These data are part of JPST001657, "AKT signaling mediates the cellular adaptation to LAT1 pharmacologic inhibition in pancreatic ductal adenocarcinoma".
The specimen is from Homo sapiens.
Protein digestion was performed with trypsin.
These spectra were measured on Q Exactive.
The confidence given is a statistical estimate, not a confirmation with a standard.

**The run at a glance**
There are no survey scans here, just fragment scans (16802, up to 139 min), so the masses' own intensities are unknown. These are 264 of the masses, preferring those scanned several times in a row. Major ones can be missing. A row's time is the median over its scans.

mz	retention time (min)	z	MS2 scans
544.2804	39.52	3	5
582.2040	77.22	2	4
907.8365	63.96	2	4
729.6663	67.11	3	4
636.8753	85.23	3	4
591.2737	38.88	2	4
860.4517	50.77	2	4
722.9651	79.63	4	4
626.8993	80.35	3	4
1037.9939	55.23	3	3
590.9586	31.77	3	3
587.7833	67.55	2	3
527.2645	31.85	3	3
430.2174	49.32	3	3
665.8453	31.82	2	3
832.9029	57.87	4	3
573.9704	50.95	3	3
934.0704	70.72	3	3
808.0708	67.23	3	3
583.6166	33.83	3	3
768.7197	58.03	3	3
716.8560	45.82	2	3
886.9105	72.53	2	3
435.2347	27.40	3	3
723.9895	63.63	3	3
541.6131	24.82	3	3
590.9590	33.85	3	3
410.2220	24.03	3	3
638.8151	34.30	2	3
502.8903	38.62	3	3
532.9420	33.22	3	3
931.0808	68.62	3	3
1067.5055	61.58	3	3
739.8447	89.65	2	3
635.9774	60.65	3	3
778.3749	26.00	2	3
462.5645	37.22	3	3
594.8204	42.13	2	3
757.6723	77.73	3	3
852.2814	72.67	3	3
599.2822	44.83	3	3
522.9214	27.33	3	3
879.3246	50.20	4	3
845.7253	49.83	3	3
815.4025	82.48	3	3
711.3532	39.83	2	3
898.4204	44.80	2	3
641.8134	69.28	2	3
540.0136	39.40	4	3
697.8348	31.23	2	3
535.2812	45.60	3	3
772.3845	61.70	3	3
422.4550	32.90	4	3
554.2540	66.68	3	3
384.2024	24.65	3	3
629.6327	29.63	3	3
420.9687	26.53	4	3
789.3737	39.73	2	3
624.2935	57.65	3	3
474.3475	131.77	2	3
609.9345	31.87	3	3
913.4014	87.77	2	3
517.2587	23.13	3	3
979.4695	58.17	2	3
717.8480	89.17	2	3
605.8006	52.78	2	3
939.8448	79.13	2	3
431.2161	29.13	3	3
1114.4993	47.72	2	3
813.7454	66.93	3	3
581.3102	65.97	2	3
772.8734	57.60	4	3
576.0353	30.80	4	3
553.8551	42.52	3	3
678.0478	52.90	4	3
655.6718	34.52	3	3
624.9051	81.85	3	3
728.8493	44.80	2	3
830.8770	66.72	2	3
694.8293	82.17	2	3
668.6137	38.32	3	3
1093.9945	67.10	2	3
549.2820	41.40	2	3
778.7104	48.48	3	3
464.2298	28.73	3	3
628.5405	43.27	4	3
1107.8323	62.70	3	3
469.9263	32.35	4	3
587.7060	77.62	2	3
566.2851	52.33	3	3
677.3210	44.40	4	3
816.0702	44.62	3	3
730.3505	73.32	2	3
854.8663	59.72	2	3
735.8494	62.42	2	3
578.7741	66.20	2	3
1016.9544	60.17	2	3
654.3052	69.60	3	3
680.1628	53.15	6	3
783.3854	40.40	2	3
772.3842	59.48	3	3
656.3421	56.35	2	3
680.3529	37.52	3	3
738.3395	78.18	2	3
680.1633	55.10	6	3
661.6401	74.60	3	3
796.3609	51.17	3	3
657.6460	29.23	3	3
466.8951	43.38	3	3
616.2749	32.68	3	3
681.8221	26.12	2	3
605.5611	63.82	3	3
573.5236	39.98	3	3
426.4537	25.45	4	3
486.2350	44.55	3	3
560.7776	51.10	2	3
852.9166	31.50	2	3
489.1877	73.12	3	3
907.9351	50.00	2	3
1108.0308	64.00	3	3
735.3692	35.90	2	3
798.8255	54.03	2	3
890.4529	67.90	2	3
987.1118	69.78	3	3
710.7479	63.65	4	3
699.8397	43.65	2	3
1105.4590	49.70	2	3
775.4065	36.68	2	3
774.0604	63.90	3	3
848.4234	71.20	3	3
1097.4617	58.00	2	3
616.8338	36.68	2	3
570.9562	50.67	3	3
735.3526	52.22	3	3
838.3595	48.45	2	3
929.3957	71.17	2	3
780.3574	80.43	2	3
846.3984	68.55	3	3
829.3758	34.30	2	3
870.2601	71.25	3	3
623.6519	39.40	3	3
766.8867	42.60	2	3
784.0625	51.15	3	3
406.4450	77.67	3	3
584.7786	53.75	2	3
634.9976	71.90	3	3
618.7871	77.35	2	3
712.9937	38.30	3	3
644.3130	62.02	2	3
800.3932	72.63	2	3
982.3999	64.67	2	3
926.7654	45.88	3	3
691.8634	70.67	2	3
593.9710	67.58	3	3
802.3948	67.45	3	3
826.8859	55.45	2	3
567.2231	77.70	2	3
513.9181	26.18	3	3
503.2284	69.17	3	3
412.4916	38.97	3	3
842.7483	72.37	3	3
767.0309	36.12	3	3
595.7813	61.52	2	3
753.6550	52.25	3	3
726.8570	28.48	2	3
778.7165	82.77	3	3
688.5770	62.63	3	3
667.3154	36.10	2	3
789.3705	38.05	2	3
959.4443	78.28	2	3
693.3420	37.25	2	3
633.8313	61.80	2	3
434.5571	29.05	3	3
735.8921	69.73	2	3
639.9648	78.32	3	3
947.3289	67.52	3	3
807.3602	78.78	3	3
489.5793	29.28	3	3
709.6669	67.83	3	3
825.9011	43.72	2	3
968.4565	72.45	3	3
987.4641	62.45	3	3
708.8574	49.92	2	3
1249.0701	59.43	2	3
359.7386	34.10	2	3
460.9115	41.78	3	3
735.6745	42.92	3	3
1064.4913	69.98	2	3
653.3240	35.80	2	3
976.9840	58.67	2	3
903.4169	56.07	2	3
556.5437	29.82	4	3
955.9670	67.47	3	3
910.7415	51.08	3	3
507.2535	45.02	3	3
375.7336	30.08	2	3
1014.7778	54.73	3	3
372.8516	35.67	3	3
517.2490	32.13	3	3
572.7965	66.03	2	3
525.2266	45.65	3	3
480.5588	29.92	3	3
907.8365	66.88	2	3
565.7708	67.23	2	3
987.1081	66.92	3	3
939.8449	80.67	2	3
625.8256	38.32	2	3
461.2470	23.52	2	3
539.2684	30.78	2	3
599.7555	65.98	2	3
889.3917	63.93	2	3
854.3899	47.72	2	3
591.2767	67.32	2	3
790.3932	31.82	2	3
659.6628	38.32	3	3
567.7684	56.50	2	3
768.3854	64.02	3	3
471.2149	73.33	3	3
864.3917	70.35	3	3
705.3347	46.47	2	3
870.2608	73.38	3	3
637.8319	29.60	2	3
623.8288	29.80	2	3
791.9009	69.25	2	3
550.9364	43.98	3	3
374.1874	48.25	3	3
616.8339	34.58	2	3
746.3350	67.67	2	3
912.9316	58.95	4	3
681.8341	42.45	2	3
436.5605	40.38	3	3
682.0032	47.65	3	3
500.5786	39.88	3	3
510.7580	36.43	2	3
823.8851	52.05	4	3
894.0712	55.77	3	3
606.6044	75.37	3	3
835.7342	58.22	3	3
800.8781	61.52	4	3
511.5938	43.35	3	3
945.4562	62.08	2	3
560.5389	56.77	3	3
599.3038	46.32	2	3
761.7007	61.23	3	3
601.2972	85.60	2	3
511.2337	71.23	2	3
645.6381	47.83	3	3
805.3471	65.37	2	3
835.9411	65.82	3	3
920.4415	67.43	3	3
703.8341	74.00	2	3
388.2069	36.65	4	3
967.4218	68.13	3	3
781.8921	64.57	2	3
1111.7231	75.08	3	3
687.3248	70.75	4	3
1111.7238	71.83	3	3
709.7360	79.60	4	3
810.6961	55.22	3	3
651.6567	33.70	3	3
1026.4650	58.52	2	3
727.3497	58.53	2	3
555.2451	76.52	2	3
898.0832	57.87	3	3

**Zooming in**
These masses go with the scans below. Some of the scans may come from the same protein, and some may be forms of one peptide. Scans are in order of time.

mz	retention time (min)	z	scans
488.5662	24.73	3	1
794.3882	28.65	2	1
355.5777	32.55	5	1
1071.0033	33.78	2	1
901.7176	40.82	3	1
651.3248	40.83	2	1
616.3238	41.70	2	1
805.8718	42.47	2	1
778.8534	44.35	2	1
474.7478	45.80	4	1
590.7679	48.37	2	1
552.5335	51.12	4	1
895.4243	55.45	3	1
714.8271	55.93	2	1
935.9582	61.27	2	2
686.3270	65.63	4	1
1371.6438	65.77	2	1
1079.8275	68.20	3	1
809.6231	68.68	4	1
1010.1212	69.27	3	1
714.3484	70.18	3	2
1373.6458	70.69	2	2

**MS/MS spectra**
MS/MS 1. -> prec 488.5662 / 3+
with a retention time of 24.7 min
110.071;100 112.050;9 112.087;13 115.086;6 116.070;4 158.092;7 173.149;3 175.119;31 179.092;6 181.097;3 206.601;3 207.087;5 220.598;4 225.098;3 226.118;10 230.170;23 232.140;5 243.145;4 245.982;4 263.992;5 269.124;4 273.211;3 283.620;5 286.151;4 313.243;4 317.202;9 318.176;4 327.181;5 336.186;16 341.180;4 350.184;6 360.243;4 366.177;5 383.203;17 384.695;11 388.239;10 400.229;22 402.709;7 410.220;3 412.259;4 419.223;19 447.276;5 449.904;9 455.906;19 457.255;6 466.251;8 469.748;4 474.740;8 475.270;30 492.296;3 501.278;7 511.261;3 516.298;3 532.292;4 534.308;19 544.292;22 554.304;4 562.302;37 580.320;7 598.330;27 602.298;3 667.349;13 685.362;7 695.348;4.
Annotated peaks: 110.071 immonium H, 112.087 immonium R-NH3, 158.092 y1-NH3, 175.119 y1, 207.087 int. SH-H2O, 225.098 int. SH, 226.118 int. PQ, 230.170 intact tag, 286.151 y2-NH3, 317.202 b1, 341.180 b5-H2O²⁺, 350.184 b5²⁺, 360.243 a2, 383.203 y3-NH3, 384.695 b6-H3PO4²⁺, 388.239 b2, 400.229 y3, 402.709 y7-H3PO4²⁺, 447.276 a3, 455.906 precursor-H3PO4³⁺, 457.255 b3-H2O, 475.270 b3, 501.278 y4, 534.308 a4, 544.292 b4-H2O, 562.302 b4, 580.320 y5-H2O, 598.330 y5, 667.349 y6-H3PO4
Ranking:
#1 [TMT6plex]-SASSHS[Phospho]PTPQR	very high

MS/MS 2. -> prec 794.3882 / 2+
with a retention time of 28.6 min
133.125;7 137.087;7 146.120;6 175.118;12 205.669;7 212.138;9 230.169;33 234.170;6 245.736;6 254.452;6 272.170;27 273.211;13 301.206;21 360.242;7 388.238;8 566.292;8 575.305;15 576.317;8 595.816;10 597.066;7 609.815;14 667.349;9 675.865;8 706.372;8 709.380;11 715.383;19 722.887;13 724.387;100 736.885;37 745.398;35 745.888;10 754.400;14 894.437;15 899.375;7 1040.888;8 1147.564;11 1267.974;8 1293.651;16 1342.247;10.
Annotated peaks: 175.118 y1, 230.169 intact tag, 272.170 y2, 273.211 a1, 301.206 b1, 360.242 a2, 388.238 b2, 575.305 b10²⁺, 576.317 b4, 609.815 b11-H3PO4²⁺, 745.398 precursor-H3PO4²⁺, 894.437 b8
Ranking:
#1 [TMT6plex]-ASTSSSGSVRS[Phospho]PR	very high

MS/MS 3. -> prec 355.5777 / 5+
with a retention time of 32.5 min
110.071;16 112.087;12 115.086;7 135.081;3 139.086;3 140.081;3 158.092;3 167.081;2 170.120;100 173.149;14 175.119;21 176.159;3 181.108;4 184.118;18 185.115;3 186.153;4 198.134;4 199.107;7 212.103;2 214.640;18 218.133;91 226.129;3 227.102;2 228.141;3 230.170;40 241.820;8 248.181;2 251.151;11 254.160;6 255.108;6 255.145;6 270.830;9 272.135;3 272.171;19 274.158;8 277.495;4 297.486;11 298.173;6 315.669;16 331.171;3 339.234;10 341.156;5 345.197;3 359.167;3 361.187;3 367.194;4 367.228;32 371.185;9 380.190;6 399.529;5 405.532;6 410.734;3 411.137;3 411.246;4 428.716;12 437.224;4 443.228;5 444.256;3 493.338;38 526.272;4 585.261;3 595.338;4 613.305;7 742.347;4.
Annotated peaks: 110.071 immonium H, 112.087 immonium R-NH3, 158.092 y1-NH3, 175.119 y1, 184.118 b1²⁺, 214.640 y3²⁺, 230.170 intact tag, 251.151 b4³⁺, 254.160 y2-H2O, 255.145 y2-NH3, 272.171 y2, 298.173 b3²⁺, 315.669 y5²⁺, 339.234 a1, 341.156 int. SDR-H2O, 359.167 int. SDR, 367.228 b1, 371.185 y6-H2O²⁺, 380.190 y6²⁺, 410.734 b5-H3PO4²⁺, 411.246 y3-NH3, 428.716 y7²⁺, 526.272 y4-NH3, 585.261 int. PESDR, 595.338 b3, 613.305 y5-NH3, 742.347 y6-NH3
Ranking:
#1 [TMT6plex]-HLDRS[Phospho]PESDRPR	very high

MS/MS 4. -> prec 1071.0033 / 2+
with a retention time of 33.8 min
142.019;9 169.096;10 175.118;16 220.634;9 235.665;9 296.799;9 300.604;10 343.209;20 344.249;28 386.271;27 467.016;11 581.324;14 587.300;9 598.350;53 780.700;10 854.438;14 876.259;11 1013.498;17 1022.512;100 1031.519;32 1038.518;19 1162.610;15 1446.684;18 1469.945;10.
Annotated peaks: 175.118 y1, 343.209 y3, 386.271 b1, 581.324 b3-NH3, 598.350 b3, 854.438 y8, 1038.518 y10
Ranking:
#1 [TMT6plex]-RPDHSGGS[Phospho]PSPPTSEPAR	moderate
#2 [TMT6plex]-RPDHS[Phospho]GGSPSPPTSEPAR	very low
#3 [TMT6plex]-RPDHSGGSPS[Phospho]PPTSEPAR	very low

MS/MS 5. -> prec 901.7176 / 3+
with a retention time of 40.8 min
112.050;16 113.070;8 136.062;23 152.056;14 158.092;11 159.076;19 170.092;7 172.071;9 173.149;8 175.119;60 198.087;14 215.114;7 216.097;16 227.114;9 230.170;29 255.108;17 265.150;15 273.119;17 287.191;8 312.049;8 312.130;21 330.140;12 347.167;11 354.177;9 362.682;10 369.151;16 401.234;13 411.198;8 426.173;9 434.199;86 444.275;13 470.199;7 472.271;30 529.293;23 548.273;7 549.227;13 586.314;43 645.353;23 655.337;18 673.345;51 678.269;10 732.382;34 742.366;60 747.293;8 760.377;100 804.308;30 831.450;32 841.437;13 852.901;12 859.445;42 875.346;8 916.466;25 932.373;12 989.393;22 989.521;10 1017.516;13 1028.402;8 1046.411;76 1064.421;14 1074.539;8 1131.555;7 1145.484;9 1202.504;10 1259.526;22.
Annotated peaks: 158.092 y1-NH3, 159.076 int. GT, 172.071 int. GGG, 175.119 y1, 198.087 int. GTG-H2O, 216.097 int. GTG, 230.170 intact tag, 273.119 y2-NH3, 287.191 b1, 330.140 y3-NH3, 347.167 y3, 401.234 b3, 434.199 y4, 444.275 a4, 472.271 b4, 529.293 b5, 549.227 y5, 586.314 b6, 645.353 a7, 655.337 b7-H2O, 673.345 b7, 678.269 y6, 732.382 a8, 742.366 b8-H2O, 747.293 y7-H3PO4, 760.377 b8, 804.308 y8-H3PO4, 831.450 a9, 841.437 b9-H2O, 859.445 b9, 875.346 y9-H3PO4, 916.466 b10, 932.373 y10-H3PO4, 989.393 y11-H3PO4, 989.521 a11, 1017.516 b11, 1046.411 y12-H3PO4, 1074.539 b12, 1131.555 b13, 1145.484 y13-H3PO4, 1202.504 y14-H3PO4, 1259.526 y15-H3PO4
Ranking:
#1 [TMT6plex]-GGGAGGSSVGTGGGGTGGVGGGAGS[Phospho]EDSGDR	very high

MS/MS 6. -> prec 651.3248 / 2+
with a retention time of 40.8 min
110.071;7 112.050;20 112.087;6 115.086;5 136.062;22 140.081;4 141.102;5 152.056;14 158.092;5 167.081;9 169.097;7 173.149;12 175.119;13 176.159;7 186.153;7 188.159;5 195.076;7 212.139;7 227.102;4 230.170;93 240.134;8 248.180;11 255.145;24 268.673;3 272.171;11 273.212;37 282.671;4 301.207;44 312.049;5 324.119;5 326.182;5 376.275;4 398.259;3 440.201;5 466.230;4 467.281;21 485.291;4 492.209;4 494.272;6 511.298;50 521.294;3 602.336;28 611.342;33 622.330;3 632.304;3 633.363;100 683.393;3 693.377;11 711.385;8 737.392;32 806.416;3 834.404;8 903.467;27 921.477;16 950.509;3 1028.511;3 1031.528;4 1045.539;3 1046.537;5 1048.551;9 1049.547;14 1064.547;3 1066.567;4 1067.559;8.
Annotated peaks: 112.087 immonium R-NH3, 158.092 y1-NH3, 175.119 y1, 230.170 intact tag, 240.134 int. PAA, 255.145 y2-NH3, 272.171 y2, 273.212 a1, 301.207 b1, 326.182 y3-NH3, 398.259 b2, 466.230 int. PEPAA, 467.281 b3-H3PO4, 494.272 y5-NH3, 511.298 y5, 602.336 precursor-H3PO4²⁺, 622.330 y6-H2O, 693.377 b5-H3PO4, 737.392 y7, 806.416 y8-H3PO4, 903.467 y9-H3PO4
Ranking:
#1 [TMT6plex]-APS[Phospho]PEPAAPR	very high

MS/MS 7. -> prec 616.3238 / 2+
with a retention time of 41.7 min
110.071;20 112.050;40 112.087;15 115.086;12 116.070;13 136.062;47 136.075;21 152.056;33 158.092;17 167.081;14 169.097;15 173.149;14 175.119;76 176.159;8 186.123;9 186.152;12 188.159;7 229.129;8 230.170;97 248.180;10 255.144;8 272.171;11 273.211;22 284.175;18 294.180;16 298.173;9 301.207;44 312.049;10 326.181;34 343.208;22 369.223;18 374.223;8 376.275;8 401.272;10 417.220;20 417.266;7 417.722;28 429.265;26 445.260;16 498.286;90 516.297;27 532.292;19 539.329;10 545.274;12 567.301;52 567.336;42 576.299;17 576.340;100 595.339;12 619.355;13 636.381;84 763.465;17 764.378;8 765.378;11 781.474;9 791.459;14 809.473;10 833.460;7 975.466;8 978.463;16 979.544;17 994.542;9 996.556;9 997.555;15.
Annotated peaks: 112.087 immonium R-NH3, 158.092 y1-NH3, 175.119 y1, 229.129 y2-NH3, 230.170 intact tag, 273.211 a1, 294.180 int. PPV, 301.207 b1, 326.181 y3-NH3, 343.208 y3, 401.272 a2, 429.265 b2, 498.286 b3-H3PO4, 539.329 y5, 567.336 precursor-H3PO4²⁺, 595.339 b4-H3PO4, 619.355 y6-NH3, 636.381 y6, 791.459 b6-H3PO4, 833.460 y8-H3PO4
Ranking:
#1 [TMT6plex]-AQS[Phospho]PPVPAR	very high

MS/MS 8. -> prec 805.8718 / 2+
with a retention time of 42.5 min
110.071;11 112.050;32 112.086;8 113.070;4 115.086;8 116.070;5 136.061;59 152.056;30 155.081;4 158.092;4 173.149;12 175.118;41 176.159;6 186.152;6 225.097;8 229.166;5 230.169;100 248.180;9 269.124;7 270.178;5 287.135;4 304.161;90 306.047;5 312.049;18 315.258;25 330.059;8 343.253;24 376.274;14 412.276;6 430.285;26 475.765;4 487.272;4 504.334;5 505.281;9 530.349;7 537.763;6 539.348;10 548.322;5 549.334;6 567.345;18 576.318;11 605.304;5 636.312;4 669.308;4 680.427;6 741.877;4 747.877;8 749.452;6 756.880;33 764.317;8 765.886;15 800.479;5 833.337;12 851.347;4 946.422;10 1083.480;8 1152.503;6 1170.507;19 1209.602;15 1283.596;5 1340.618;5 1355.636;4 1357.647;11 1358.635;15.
Annotated peaks: 110.071 immonium H, 112.086 immonium R-NH3, 158.092 y1-NH3, 175.118 y1, 225.097 int. SH, 230.169 intact tag, 287.135 y2-NH3, 304.161 y2, 315.258 a1, 343.253 b1, 412.276 b2-H2O, 430.285 b2, 475.765 b8-H3PO4²⁺, 539.348 a3, 549.334 b3-H2O, 567.345 b3, 605.304 b11-H3PO4²⁺, 680.427 b4, 749.452 b5-H3PO4, 756.880 precursor-H3PO4²⁺, 764.317 y8, 833.337 y9-H3PO4, 946.422 y10-H3PO4, 1083.480 y11-H3PO4, 1170.507 y12-H3PO4, 1209.602 b11-H3PO4
Ranking:
#1 [TMT6plex]-ISHLS[Phospho]GSGSGDER	high

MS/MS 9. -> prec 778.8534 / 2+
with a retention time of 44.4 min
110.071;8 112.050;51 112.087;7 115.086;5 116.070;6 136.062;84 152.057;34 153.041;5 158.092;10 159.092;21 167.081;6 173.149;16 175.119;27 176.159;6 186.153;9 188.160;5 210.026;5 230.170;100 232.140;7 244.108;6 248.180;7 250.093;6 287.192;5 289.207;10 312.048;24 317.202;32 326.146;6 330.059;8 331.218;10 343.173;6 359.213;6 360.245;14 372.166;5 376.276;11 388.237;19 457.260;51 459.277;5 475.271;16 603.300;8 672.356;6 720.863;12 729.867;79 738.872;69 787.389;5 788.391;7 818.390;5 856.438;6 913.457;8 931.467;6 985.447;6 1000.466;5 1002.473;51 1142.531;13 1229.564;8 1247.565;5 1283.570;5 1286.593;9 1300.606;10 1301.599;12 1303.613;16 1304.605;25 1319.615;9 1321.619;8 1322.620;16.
Annotated peaks: 112.087 immonium R-NH3, 158.092 y1-NH3, 159.092 immonium W, 175.119 y1, 230.170 intact tag, 232.140 y2, 289.207 a1, 317.202 b1, 343.173 y3-NH3, 360.245 a2, 372.166 int. QGW, 388.237 b2, 457.260 b3-H3PO4, 603.300 y5, 729.867 precursor-H3PO4²⁺, 818.390 y7, 856.438 b7-H3PO4, 913.457 b8-H3PO4, 985.447 y9-NH3, 1002.473 y9, 1142.531 y11-H3PO4
Ranking:
#1 [TMT6plex]-SAS[Phospho]PSSQGWQGR	very high

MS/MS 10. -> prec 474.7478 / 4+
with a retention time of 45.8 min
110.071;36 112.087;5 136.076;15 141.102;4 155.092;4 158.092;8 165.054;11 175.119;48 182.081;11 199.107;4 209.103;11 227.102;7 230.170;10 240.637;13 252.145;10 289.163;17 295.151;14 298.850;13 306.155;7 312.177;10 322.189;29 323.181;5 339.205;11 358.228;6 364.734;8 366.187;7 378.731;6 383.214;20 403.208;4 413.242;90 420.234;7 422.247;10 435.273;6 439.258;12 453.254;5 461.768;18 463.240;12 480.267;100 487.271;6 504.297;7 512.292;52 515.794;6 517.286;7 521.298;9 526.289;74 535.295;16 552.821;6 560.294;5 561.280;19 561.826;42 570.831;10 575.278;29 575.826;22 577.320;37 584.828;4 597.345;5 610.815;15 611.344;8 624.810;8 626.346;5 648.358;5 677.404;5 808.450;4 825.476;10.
Annotated peaks: 110.071 immonium H, 112.087 immonium R-NH3, 158.092 y1-NH3, 175.119 y1, 199.107 int. PE-CO, 209.103 int. AH, 227.102 int. PE, 230.170 intact tag, 240.637 y4²⁺, 289.163 y5²⁺, 295.151 y2-NH3, 306.155 int. PAH, 312.177 y2, 322.189 b3²⁺, 358.228 b1, 366.187 y3-NH3, 378.731 b4²⁺, 383.214 y3, 403.208 int. PPAH, 413.242 b5-H3PO4²⁺, 461.768 b6-H3PO4²⁺, 463.240 y4-NH3, 480.267 y4, 487.271 b2, 526.289 b7-H3PO4²⁺, 560.294 y5-NH3, 575.278 b7²⁺, 575.826 b8-H3PO4²⁺, 577.320 y5, 611.344 b9-H3PO4²⁺, 624.810 b8²⁺, 626.346 b3-NH3, 648.358 y6, 825.476 b5-H3PO4
Ranking:
#1 [TMT6plex]-QERLS[Phospho]PEVAPPAHR	very high

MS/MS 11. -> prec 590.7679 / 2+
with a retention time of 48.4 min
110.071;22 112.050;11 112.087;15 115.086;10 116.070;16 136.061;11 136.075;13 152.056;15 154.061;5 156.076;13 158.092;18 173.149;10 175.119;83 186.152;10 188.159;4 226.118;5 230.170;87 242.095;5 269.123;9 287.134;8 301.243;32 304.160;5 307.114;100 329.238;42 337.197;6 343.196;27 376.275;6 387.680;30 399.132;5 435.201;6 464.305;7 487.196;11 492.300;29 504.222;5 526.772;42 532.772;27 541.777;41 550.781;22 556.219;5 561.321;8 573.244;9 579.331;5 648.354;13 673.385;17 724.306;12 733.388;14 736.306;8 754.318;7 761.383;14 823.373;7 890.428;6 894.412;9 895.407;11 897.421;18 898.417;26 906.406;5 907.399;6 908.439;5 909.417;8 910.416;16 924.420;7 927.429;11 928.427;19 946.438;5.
Annotated peaks: 112.087 immonium R-NH3, 136.075 immonium Y, 158.092 y1-NH3, 175.119 y1, 230.170 intact tag, 287.134 y2-NH3, 301.243 a1, 304.160 y2, 329.238 b1, 435.201 y3, 464.305 a2, 492.300 b2, 504.222 y4-H3PO4, 541.777 precursor-H3PO4²⁺, 561.321 b3-H2O, 579.331 b3, 648.354 b4-H3PO4, 754.318 y6-H3PO4, 908.439 b6-H3PO4
Ranking:
#1 [TMT6plex]-VYSS[Phospho]MER	high

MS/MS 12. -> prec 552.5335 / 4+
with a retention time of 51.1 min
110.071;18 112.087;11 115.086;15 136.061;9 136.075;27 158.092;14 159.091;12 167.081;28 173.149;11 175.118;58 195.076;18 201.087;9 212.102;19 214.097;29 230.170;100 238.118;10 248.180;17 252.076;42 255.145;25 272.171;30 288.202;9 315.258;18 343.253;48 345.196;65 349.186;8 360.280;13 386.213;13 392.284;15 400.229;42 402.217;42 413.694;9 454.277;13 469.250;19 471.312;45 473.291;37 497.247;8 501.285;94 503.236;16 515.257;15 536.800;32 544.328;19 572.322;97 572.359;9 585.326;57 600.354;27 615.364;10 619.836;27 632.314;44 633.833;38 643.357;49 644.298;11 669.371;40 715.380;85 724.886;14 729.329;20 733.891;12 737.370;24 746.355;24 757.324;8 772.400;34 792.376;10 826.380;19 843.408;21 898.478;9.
Annotated peaks: 112.087 immonium R-NH3, 158.092 y1-NH3, 175.118 y1, 201.087 int. AE, 212.102 int. NP, 230.170 intact tag, 255.145 y2-NH3, 272.171 y2, 345.196 b1, 386.213 y3, 402.217 b2, 473.291 a3, 497.247 y4-H2O, 501.285 b3, 515.257 y4, 536.800 y7²⁺, 544.328 a4, 572.322 b4, 585.326 y8²⁺, 615.364 a5, 619.836 y9-H3PO4²⁺, 643.357 b5, 644.298 y5, 669.371 y10-H3PO4²⁺, 733.891 y11-H3PO4²⁺, 772.400 b6, 898.478 int. PAK[TMT6plex]EEN
Ranking:
#1 [TMT6plex]-N[Deamidated]GVAAEVS[Phospho]PAK[TMT6plex]EENPR	high

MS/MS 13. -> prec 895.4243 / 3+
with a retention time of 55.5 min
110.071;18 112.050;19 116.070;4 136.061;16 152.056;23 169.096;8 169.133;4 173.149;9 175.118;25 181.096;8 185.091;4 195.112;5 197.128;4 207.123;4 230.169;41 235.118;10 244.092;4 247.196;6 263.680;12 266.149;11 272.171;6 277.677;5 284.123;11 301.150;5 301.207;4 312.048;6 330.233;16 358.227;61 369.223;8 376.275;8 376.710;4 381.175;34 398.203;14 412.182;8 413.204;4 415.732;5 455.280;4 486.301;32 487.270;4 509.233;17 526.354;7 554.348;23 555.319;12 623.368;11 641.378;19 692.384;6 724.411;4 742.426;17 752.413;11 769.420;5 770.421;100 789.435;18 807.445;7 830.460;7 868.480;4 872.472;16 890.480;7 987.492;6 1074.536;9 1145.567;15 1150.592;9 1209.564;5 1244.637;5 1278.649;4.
Annotated peaks: 110.071 immonium H, 169.096 int. PA, 169.133 int. PV-CO, 175.118 y1, 195.112 int. PP, 197.128 int. PV, 207.123 int. PH-CO, 230.169 intact tag, 235.118 int. PH, 244.092 int. DQ, 266.149 int. PPA, 284.123 int. PAD, 330.233 a1, 358.227 b1, 381.175 int. PPAD, 412.182 int. PADQ, 413.204 int. PVSE, 455.280 b2, 486.301 y4, 509.233 int. PPADQ, 526.354 a3, 554.348 b3, 555.319 y5-H3PO4, 623.368 b4-H2O, 641.378 b4, 692.384 y6-H3PO4, 742.426 a5, 752.413 b5-H2O, 770.421 b5, 789.435 y7-H3PO4, 1150.592 b9, 1209.564 y11-H3PO4, 1278.649 b10
Ranking:
#1 [TMT6plex]-QPVSEPPADQVASDM[Oxidation]PHS[Phospho]PTLR	very high

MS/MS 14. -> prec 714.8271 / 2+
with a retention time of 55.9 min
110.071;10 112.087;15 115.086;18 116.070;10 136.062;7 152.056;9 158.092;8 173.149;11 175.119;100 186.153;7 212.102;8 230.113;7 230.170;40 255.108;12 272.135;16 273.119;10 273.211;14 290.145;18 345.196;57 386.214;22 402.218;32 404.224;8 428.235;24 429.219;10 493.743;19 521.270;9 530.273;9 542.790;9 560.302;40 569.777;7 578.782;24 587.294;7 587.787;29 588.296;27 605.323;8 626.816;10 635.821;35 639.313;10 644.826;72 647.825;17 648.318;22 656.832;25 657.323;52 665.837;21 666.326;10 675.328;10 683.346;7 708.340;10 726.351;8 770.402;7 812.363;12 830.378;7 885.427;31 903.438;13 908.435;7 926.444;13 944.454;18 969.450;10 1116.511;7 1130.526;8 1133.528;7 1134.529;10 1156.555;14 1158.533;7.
Annotated peaks: 112.087 immonium R-NH3, 158.092 y1-NH3, 175.119 y1, 230.170 intact tag, 272.135 y2-H2O, 273.119 y2-NH3, 290.145 y2, 345.196 b1, 402.218 b2, 428.235 y3-H2O, 429.219 y3-NH3, 493.743 y8-H3PO4²⁺, 521.270 b7-H3PO4²⁺, 560.302 a3, 578.782 b8-H3PO4²⁺, 588.296 b3, 657.323 b4-H3PO4, 665.837 precursor-H3PO4²⁺, 770.402 b5-H3PO4, 885.427 b6-H3PO4, 1156.555 b8-H3PO4
Ranking:
#1 [TMT6plex]-DGWS[Phospho]LDRDR	very high

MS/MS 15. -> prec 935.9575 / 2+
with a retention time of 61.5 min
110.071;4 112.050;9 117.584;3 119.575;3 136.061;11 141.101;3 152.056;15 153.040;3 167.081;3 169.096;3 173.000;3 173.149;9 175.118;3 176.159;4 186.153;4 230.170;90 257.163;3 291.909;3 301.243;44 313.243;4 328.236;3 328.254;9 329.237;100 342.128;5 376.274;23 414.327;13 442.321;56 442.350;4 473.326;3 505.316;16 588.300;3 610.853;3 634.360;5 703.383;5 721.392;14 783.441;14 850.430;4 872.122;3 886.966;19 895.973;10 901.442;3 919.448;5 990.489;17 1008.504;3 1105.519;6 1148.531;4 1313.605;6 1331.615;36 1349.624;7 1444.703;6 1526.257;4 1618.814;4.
Annotated peaks: 230.170 intact tag, 301.243 a1, 329.237 b1, 342.128 int. PED, 376.274 y1, 414.327 a2, 442.321 b2, 505.316 y2, 634.360 y3, 703.383 y4-H2O, 721.392 y4, 783.441 b5, 850.430 y5, 886.966 precursor-H3PO4²⁺, 919.448 y6-H3PO4, 990.489 y7-H3PO4, 1105.519 y8-H3PO4, 1331.615 y10-H3PO4, 1444.703 y11-H3PO4
Ranking:
#1 [TMT6plex]-VIPEDAS[Phospho]ESEEK[TMT6plex]	very high

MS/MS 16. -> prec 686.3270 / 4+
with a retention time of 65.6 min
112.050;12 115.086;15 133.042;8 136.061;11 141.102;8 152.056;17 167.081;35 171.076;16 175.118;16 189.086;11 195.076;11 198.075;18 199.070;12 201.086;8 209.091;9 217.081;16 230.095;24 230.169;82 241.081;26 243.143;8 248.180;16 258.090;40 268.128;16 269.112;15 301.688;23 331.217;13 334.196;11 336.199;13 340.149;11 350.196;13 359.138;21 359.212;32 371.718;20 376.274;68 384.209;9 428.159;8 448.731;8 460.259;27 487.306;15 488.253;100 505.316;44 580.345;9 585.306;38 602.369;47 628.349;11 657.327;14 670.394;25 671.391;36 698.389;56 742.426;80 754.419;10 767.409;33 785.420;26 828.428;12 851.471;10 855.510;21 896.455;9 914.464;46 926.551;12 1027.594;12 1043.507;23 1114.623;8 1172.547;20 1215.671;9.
Annotated peaks: 133.042 immonium C(cam), 171.076 int. TS-H2O, 189.086 int. TS, 199.070 int. SE-H2O, 217.081 int. SE, 230.095 int. PC[Carbamidomethyl]-CO, 230.169 intact tag, 258.090 int. PC[Carbamidomethyl], 301.688 y3²⁺, 331.217 a1, 336.199 y4-H3PO4²⁺, 359.138 int. PC[Carbamidomethyl]T, 359.212 b1, 371.718 y5-H3PO4²⁺, 376.274 y1, 460.259 a2, 487.306 y2-H2O, 488.253 b2, 505.316 y2, 585.306 b3, 602.369 y3, 657.327 y10²⁺, 670.394 a4, 671.391 y4-H3PO4, 698.389 b4, 742.426 y5-H3PO4, 767.409 b5-H2O, 785.420 b5, 855.510 y6-H3PO4, 896.455 b6-H2O, 914.464 b6, 926.551 y7-H3PO4, 1027.594 y8-H3PO4, 1043.507 b7, 1114.623 y9-H3PO4, 1172.547 b8, 1215.671 y10-H3PO4
Ranking:
#1 [TMT6plex]-EEPLSEEEPC[Carbamidomethyl]TSTAIAS[Phospho]PEK[TMT6plex]	very high

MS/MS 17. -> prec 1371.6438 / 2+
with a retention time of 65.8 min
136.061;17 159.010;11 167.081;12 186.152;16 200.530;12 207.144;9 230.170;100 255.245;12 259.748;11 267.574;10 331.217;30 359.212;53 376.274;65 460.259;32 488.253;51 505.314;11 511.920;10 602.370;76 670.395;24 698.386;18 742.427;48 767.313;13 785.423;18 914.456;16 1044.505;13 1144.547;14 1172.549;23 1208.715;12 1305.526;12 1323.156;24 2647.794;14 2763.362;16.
Same neutral mass as scan 16, at another charge and at about the same time. The peaks in common include that scan's b2, b4, b5, b6, b8, y1, y2 and y3.
Annotated peaks: 230.170 intact tag, 331.217 a1, 359.212 b1, 376.274 y1, 460.259 a2, 488.253 b2, 505.314 y2, 602.370 y3, 670.395 a4, 698.386 b4, 742.427 y5-H3PO4, 785.423 b5, 914.456 b6, 1144.547 a8, 1172.549 b8
Ranking:
#1 [TMT6plex]-EEPLSEEEPC[Carbamidomethyl]TSTAIAS[Phospho]PEK[TMT6plex]	very high

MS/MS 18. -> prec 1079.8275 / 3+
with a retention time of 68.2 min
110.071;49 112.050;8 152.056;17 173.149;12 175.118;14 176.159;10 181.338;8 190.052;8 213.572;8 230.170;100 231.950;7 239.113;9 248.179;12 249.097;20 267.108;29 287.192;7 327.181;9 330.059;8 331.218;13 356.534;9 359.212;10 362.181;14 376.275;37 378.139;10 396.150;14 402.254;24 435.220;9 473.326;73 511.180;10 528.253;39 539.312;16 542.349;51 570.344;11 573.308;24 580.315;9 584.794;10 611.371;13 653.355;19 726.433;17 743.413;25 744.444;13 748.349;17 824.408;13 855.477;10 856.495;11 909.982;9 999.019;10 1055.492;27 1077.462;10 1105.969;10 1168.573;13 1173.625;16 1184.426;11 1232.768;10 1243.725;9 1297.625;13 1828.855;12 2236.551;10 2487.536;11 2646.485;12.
Annotated peaks: 110.071 immonium H, 230.170 intact tag, 239.113 int. EH-CO, 249.097 int. EH-H2O, 267.108 int. EH, 327.181 b4²⁺, 331.218 b1, 362.181 b5-NH3²⁺, 376.275 y1, 378.139 int. EHE-H2O, 396.150 int. EHE, 402.254 b2, 435.220 b6²⁺, 473.326 y2, 528.253 b8²⁺, 539.312 b3, 542.349 y3-H3PO4, 584.794 b9²⁺, 653.355 b4, 726.433 y5-H3PO4, 748.349 b12-H2O²⁺, 824.408 y5, 855.477 y6-H3PO4, 1055.492 b8, 1168.573 b9, 1297.625 b10
Ranking:
#1 [TMT6plex]-TAHNSEADLEESFNEHELEPSS[Phospho]PK[TMT6plex] picked at isotope +2	high
#2 [TMT6plex]-TAHNSEADLEES[Phospho]FNEHELEPSSPK[TMT6plex] picked at isotope +2	very low

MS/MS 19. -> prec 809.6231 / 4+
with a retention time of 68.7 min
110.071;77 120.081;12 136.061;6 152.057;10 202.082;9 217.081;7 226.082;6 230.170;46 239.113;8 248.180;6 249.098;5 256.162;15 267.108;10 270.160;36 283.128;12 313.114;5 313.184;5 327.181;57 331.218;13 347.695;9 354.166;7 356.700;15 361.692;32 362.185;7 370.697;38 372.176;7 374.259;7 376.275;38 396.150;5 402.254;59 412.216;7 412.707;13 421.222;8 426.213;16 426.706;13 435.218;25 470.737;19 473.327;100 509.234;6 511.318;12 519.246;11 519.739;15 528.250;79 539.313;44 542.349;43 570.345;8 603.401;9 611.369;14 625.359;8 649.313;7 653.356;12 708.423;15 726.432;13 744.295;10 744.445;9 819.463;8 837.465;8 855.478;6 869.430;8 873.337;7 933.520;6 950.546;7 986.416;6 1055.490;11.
Annotated peaks: 110.071 immonium H, 120.081 immonium F, 202.082 int. NS, 217.081 int. SE, 230.170 intact tag, 239.113 int. EH-CO, 249.098 int. EH-H2O, 267.108 int. EH, 270.160 b3²⁺, 327.181 b4²⁺, 331.218 b1, 354.166 int. LEE-H2O, 361.692 b5-H2O²⁺, 362.185 b5-NH3²⁺, 370.697 b5²⁺, 372.176 int. LEE, 374.259 a2, 376.275 y1, 396.150 int. EHE, 402.254 b2, 412.707 y5²⁺, 426.213 b6-H2O²⁺, 426.706 b6-NH3²⁺, 435.218 b6²⁺, 470.737 b7²⁺, 473.327 y2, 509.234 int. EHEL, 511.318 a3, 519.246 b8-H2O²⁺, 519.739 b8-NH3²⁺, 528.250 b8²⁺, 539.313 b3, 542.349 y3-H3PO4, 625.359 a4, 649.313 b10²⁺, 653.356 b4, 726.432 y5-H3PO4, 855.478 y6-H3PO4, 869.430 b6, 1055.490 b8
Ranking:
#1 [TMT6plex]-TAHNSEADLEESFNEHELEPSS[Phospho]PK[TMT6plex]	high

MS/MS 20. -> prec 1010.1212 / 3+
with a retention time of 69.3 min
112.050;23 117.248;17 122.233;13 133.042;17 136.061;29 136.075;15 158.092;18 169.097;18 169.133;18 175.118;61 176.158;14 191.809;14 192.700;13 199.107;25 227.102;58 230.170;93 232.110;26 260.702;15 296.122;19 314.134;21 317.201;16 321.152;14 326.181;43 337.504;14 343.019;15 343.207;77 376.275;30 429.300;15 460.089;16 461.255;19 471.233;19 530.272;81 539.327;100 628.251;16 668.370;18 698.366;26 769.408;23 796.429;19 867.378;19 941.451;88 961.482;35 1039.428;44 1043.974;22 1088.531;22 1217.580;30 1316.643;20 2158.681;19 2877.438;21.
Annotated peaks: 133.042 immonium C(cam), 136.075 immonium Y, 158.092 y1-NH3, 169.097 int. PA, 175.118 y1, 199.107 int. PE-CO, 227.102 int. PE, 230.170 intact tag, 296.122 int. PES-H2O, 314.134 int. PES, 317.201 b1, 326.181 y3-NH3, 343.207 y3, 461.255 b3, 530.272 b4-H3PO4, 539.327 y5, 628.251 b4, 668.370 y6, 698.366 b6-H3PO4, 769.408 b7-H3PO4, 796.429 y7, 867.378 b7, 941.451 b9-H3PO4, 1039.428 b9, 1043.974 y18-H2O²⁺, 1088.531 y9, 1217.580 y10, 1316.643 y11
Ranking:
#1 [TMT6plex]-SSGS[Phospho]PAAGDPESSLC[Carbamidomethyl]VEYEQEPVPAR	very high

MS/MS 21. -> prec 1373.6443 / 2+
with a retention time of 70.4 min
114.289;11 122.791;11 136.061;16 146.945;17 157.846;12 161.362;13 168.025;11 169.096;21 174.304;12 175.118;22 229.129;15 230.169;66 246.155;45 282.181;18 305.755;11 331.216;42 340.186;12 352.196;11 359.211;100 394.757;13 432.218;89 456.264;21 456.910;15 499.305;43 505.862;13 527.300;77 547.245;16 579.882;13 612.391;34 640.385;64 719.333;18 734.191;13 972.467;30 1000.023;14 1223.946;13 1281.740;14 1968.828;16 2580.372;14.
Annotated peaks: 169.096 int. PA, 175.118 y1, 229.129 y2-NH3, 230.169 intact tag, 246.155 y2, 282.181 int. PAL, 331.216 a1, 340.186 int. PLE, 359.211 b1, 432.218 y4, 456.264 b2, 499.305 a3, 527.300 b3, 547.245 y5, 612.391 a4, 640.385 b4, 719.333 y7, 972.467 y10
Ranking:
#1 [TMT6plex]-EPALPLEPDS[Phospho]GGNTSPGVTAN[Deamidated]GEAR	high

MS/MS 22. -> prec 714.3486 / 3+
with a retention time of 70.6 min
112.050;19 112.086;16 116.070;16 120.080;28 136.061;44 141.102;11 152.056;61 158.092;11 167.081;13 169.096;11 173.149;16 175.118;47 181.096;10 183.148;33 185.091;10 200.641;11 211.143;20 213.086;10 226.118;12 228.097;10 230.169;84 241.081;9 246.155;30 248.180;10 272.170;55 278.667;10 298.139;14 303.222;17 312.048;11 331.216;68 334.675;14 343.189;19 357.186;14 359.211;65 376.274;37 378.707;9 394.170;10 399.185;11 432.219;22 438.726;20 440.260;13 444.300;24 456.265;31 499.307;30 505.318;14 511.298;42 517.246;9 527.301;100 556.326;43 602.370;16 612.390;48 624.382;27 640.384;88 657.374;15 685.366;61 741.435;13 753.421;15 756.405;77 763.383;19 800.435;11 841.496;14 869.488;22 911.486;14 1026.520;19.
Annotated peaks: 112.086 immonium R-NH3, 158.092 y1-NH3, 175.118 y1, 230.169 intact tag, 272.170 y2, 303.222 a1, 331.216 b1, 440.260 y4-H3PO4, 511.298 y5-H3PO4, 556.326 b3, 624.382 y6-H3PO4, 657.374 a4, 685.366 b4, 753.421 y7-H3PO4, 756.405 b5, 841.496 a6, 869.488 b6, 911.486 y9-H3PO4, 1026.520 y10-H3PO4
Ranking:
#1 [TMT6plex]-TPQEAIM[Oxidation]DGTEIAVS[Phospho]PR picked at isotope +1	very high

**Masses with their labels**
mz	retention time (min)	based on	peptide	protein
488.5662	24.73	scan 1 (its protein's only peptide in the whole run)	[TMT6plex]-SASSHS[Phospho]PTPQR	DNM2 (rests on one peptide)
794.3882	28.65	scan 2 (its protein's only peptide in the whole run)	[TMT6plex]-ASTSSSGSVRS[Phospho]PR	ELFN1 (rests on one peptide)
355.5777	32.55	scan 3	[TMT6plex]-HLDRS[Phospho]PESDRPR	RBM15
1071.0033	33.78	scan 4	[TMT6plex]-RPDHSGGS[Phospho]PSPPTSEPAR (site uncertain)	SNIP1
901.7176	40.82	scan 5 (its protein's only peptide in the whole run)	[TMT6plex]-GGGAGGSSVGTGGGGTGGVGGGAGS[Phospho]EDSGDR	RING1 (rests on one peptide)
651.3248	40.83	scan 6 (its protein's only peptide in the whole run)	[TMT6plex]-APS[Phospho]PEPAAPR	BCL3 (rests on one peptide)
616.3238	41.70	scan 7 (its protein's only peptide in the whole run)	[TMT6plex]-AQS[Phospho]PPVPAR	CSPP1 (rests on one peptide)
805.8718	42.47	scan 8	[TMT6plex]-ISHLS[Phospho]GSGSGDER	RBM15
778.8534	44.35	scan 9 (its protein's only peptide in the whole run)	[TMT6plex]-SAS[Phospho]PSSQGWQGR	PPRC1 (rests on one peptide)
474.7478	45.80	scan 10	[TMT6plex]-QERLS[Phospho]PEVAPPAHR	SNIP1
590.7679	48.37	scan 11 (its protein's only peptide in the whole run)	[TMT6plex]-VYSS[Phospho]MER	MAST2 (rests on one peptide)
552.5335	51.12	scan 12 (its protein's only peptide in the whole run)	[TMT6plex]-N[Deamidated]GVAAEVS[Phospho]PAK[TMT6plex]EENPR	HIRIP3 (rests on one peptide)
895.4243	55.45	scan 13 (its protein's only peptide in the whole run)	[TMT6plex]-QPVSEPPADQVASDM[Oxidation]PHS[Phospho]PTLR	BCOR (rests on one peptide)
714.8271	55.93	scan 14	[TMT6plex]-DGWS[Phospho]LDRDR	RBM15
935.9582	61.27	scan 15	[TMT6plex]-VIPEDAS[Phospho]ESEEK[TMT6plex]	ADNP
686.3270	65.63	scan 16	[TMT6plex]-EEPLSEEEPC[Carbamidomethyl]TSTAIAS[Phospho]PEK[TMT6plex]	NOP58
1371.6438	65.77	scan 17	[TMT6plex]-EEPLSEEEPC[Carbamidomethyl]TSTAIAS[Phospho]PEK[TMT6plex]	NOP58
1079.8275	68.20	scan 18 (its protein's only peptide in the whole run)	[TMT6plex]-TAHNSEADLEESFNEHELEPSS[Phospho]PK[TMT6plex] picked at isotope +2 (site uncertain)	PHF6 (rests on one peptide)
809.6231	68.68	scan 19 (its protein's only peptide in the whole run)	[TMT6plex]-TAHNSEADLEESFNEHELEPSS[Phospho]PK[TMT6plex]	PHF6 (rests on one peptide)
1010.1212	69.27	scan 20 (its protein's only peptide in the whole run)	[TMT6plex]-SSGS[Phospho]PAAGDPESSLC[Carbamidomethyl]VEYEQEPVPAR	RTEL1 (rests on one peptide)
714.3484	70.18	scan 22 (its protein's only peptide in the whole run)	[TMT6plex]-TPQEAIM[Oxidation]DGTEIAVS[Phospho]PR picked at isotope +1	RING1 (rests on one peptide)
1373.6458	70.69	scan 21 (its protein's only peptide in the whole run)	[TMT6plex]-EPALPLEPDS[Phospho]GGNTSPGVTAN[Deamidated]GEAR	ARHGEF2 (rests on one peptide)

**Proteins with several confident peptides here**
- Scans 3, 8 and 14: 3 peptides of RNA-binding protein 15 (RBM15, Q96T37). These scans cover residues 204-216, 619-627 and 652-663 of its 977 residues.
- Scans 4 and 10: 2 peptides of Smad nuclear-interacting protein 1 (SNIP1, Q8TAD8). These scans cover residues 31-62 of its 396 residues.
- Scans 5 and 22: 2 peptides of E3 ubiquitin-protein ligase RING1 (RING1, Q06587). These scans cover residues 24-40 and 205-235 of its 406 residues.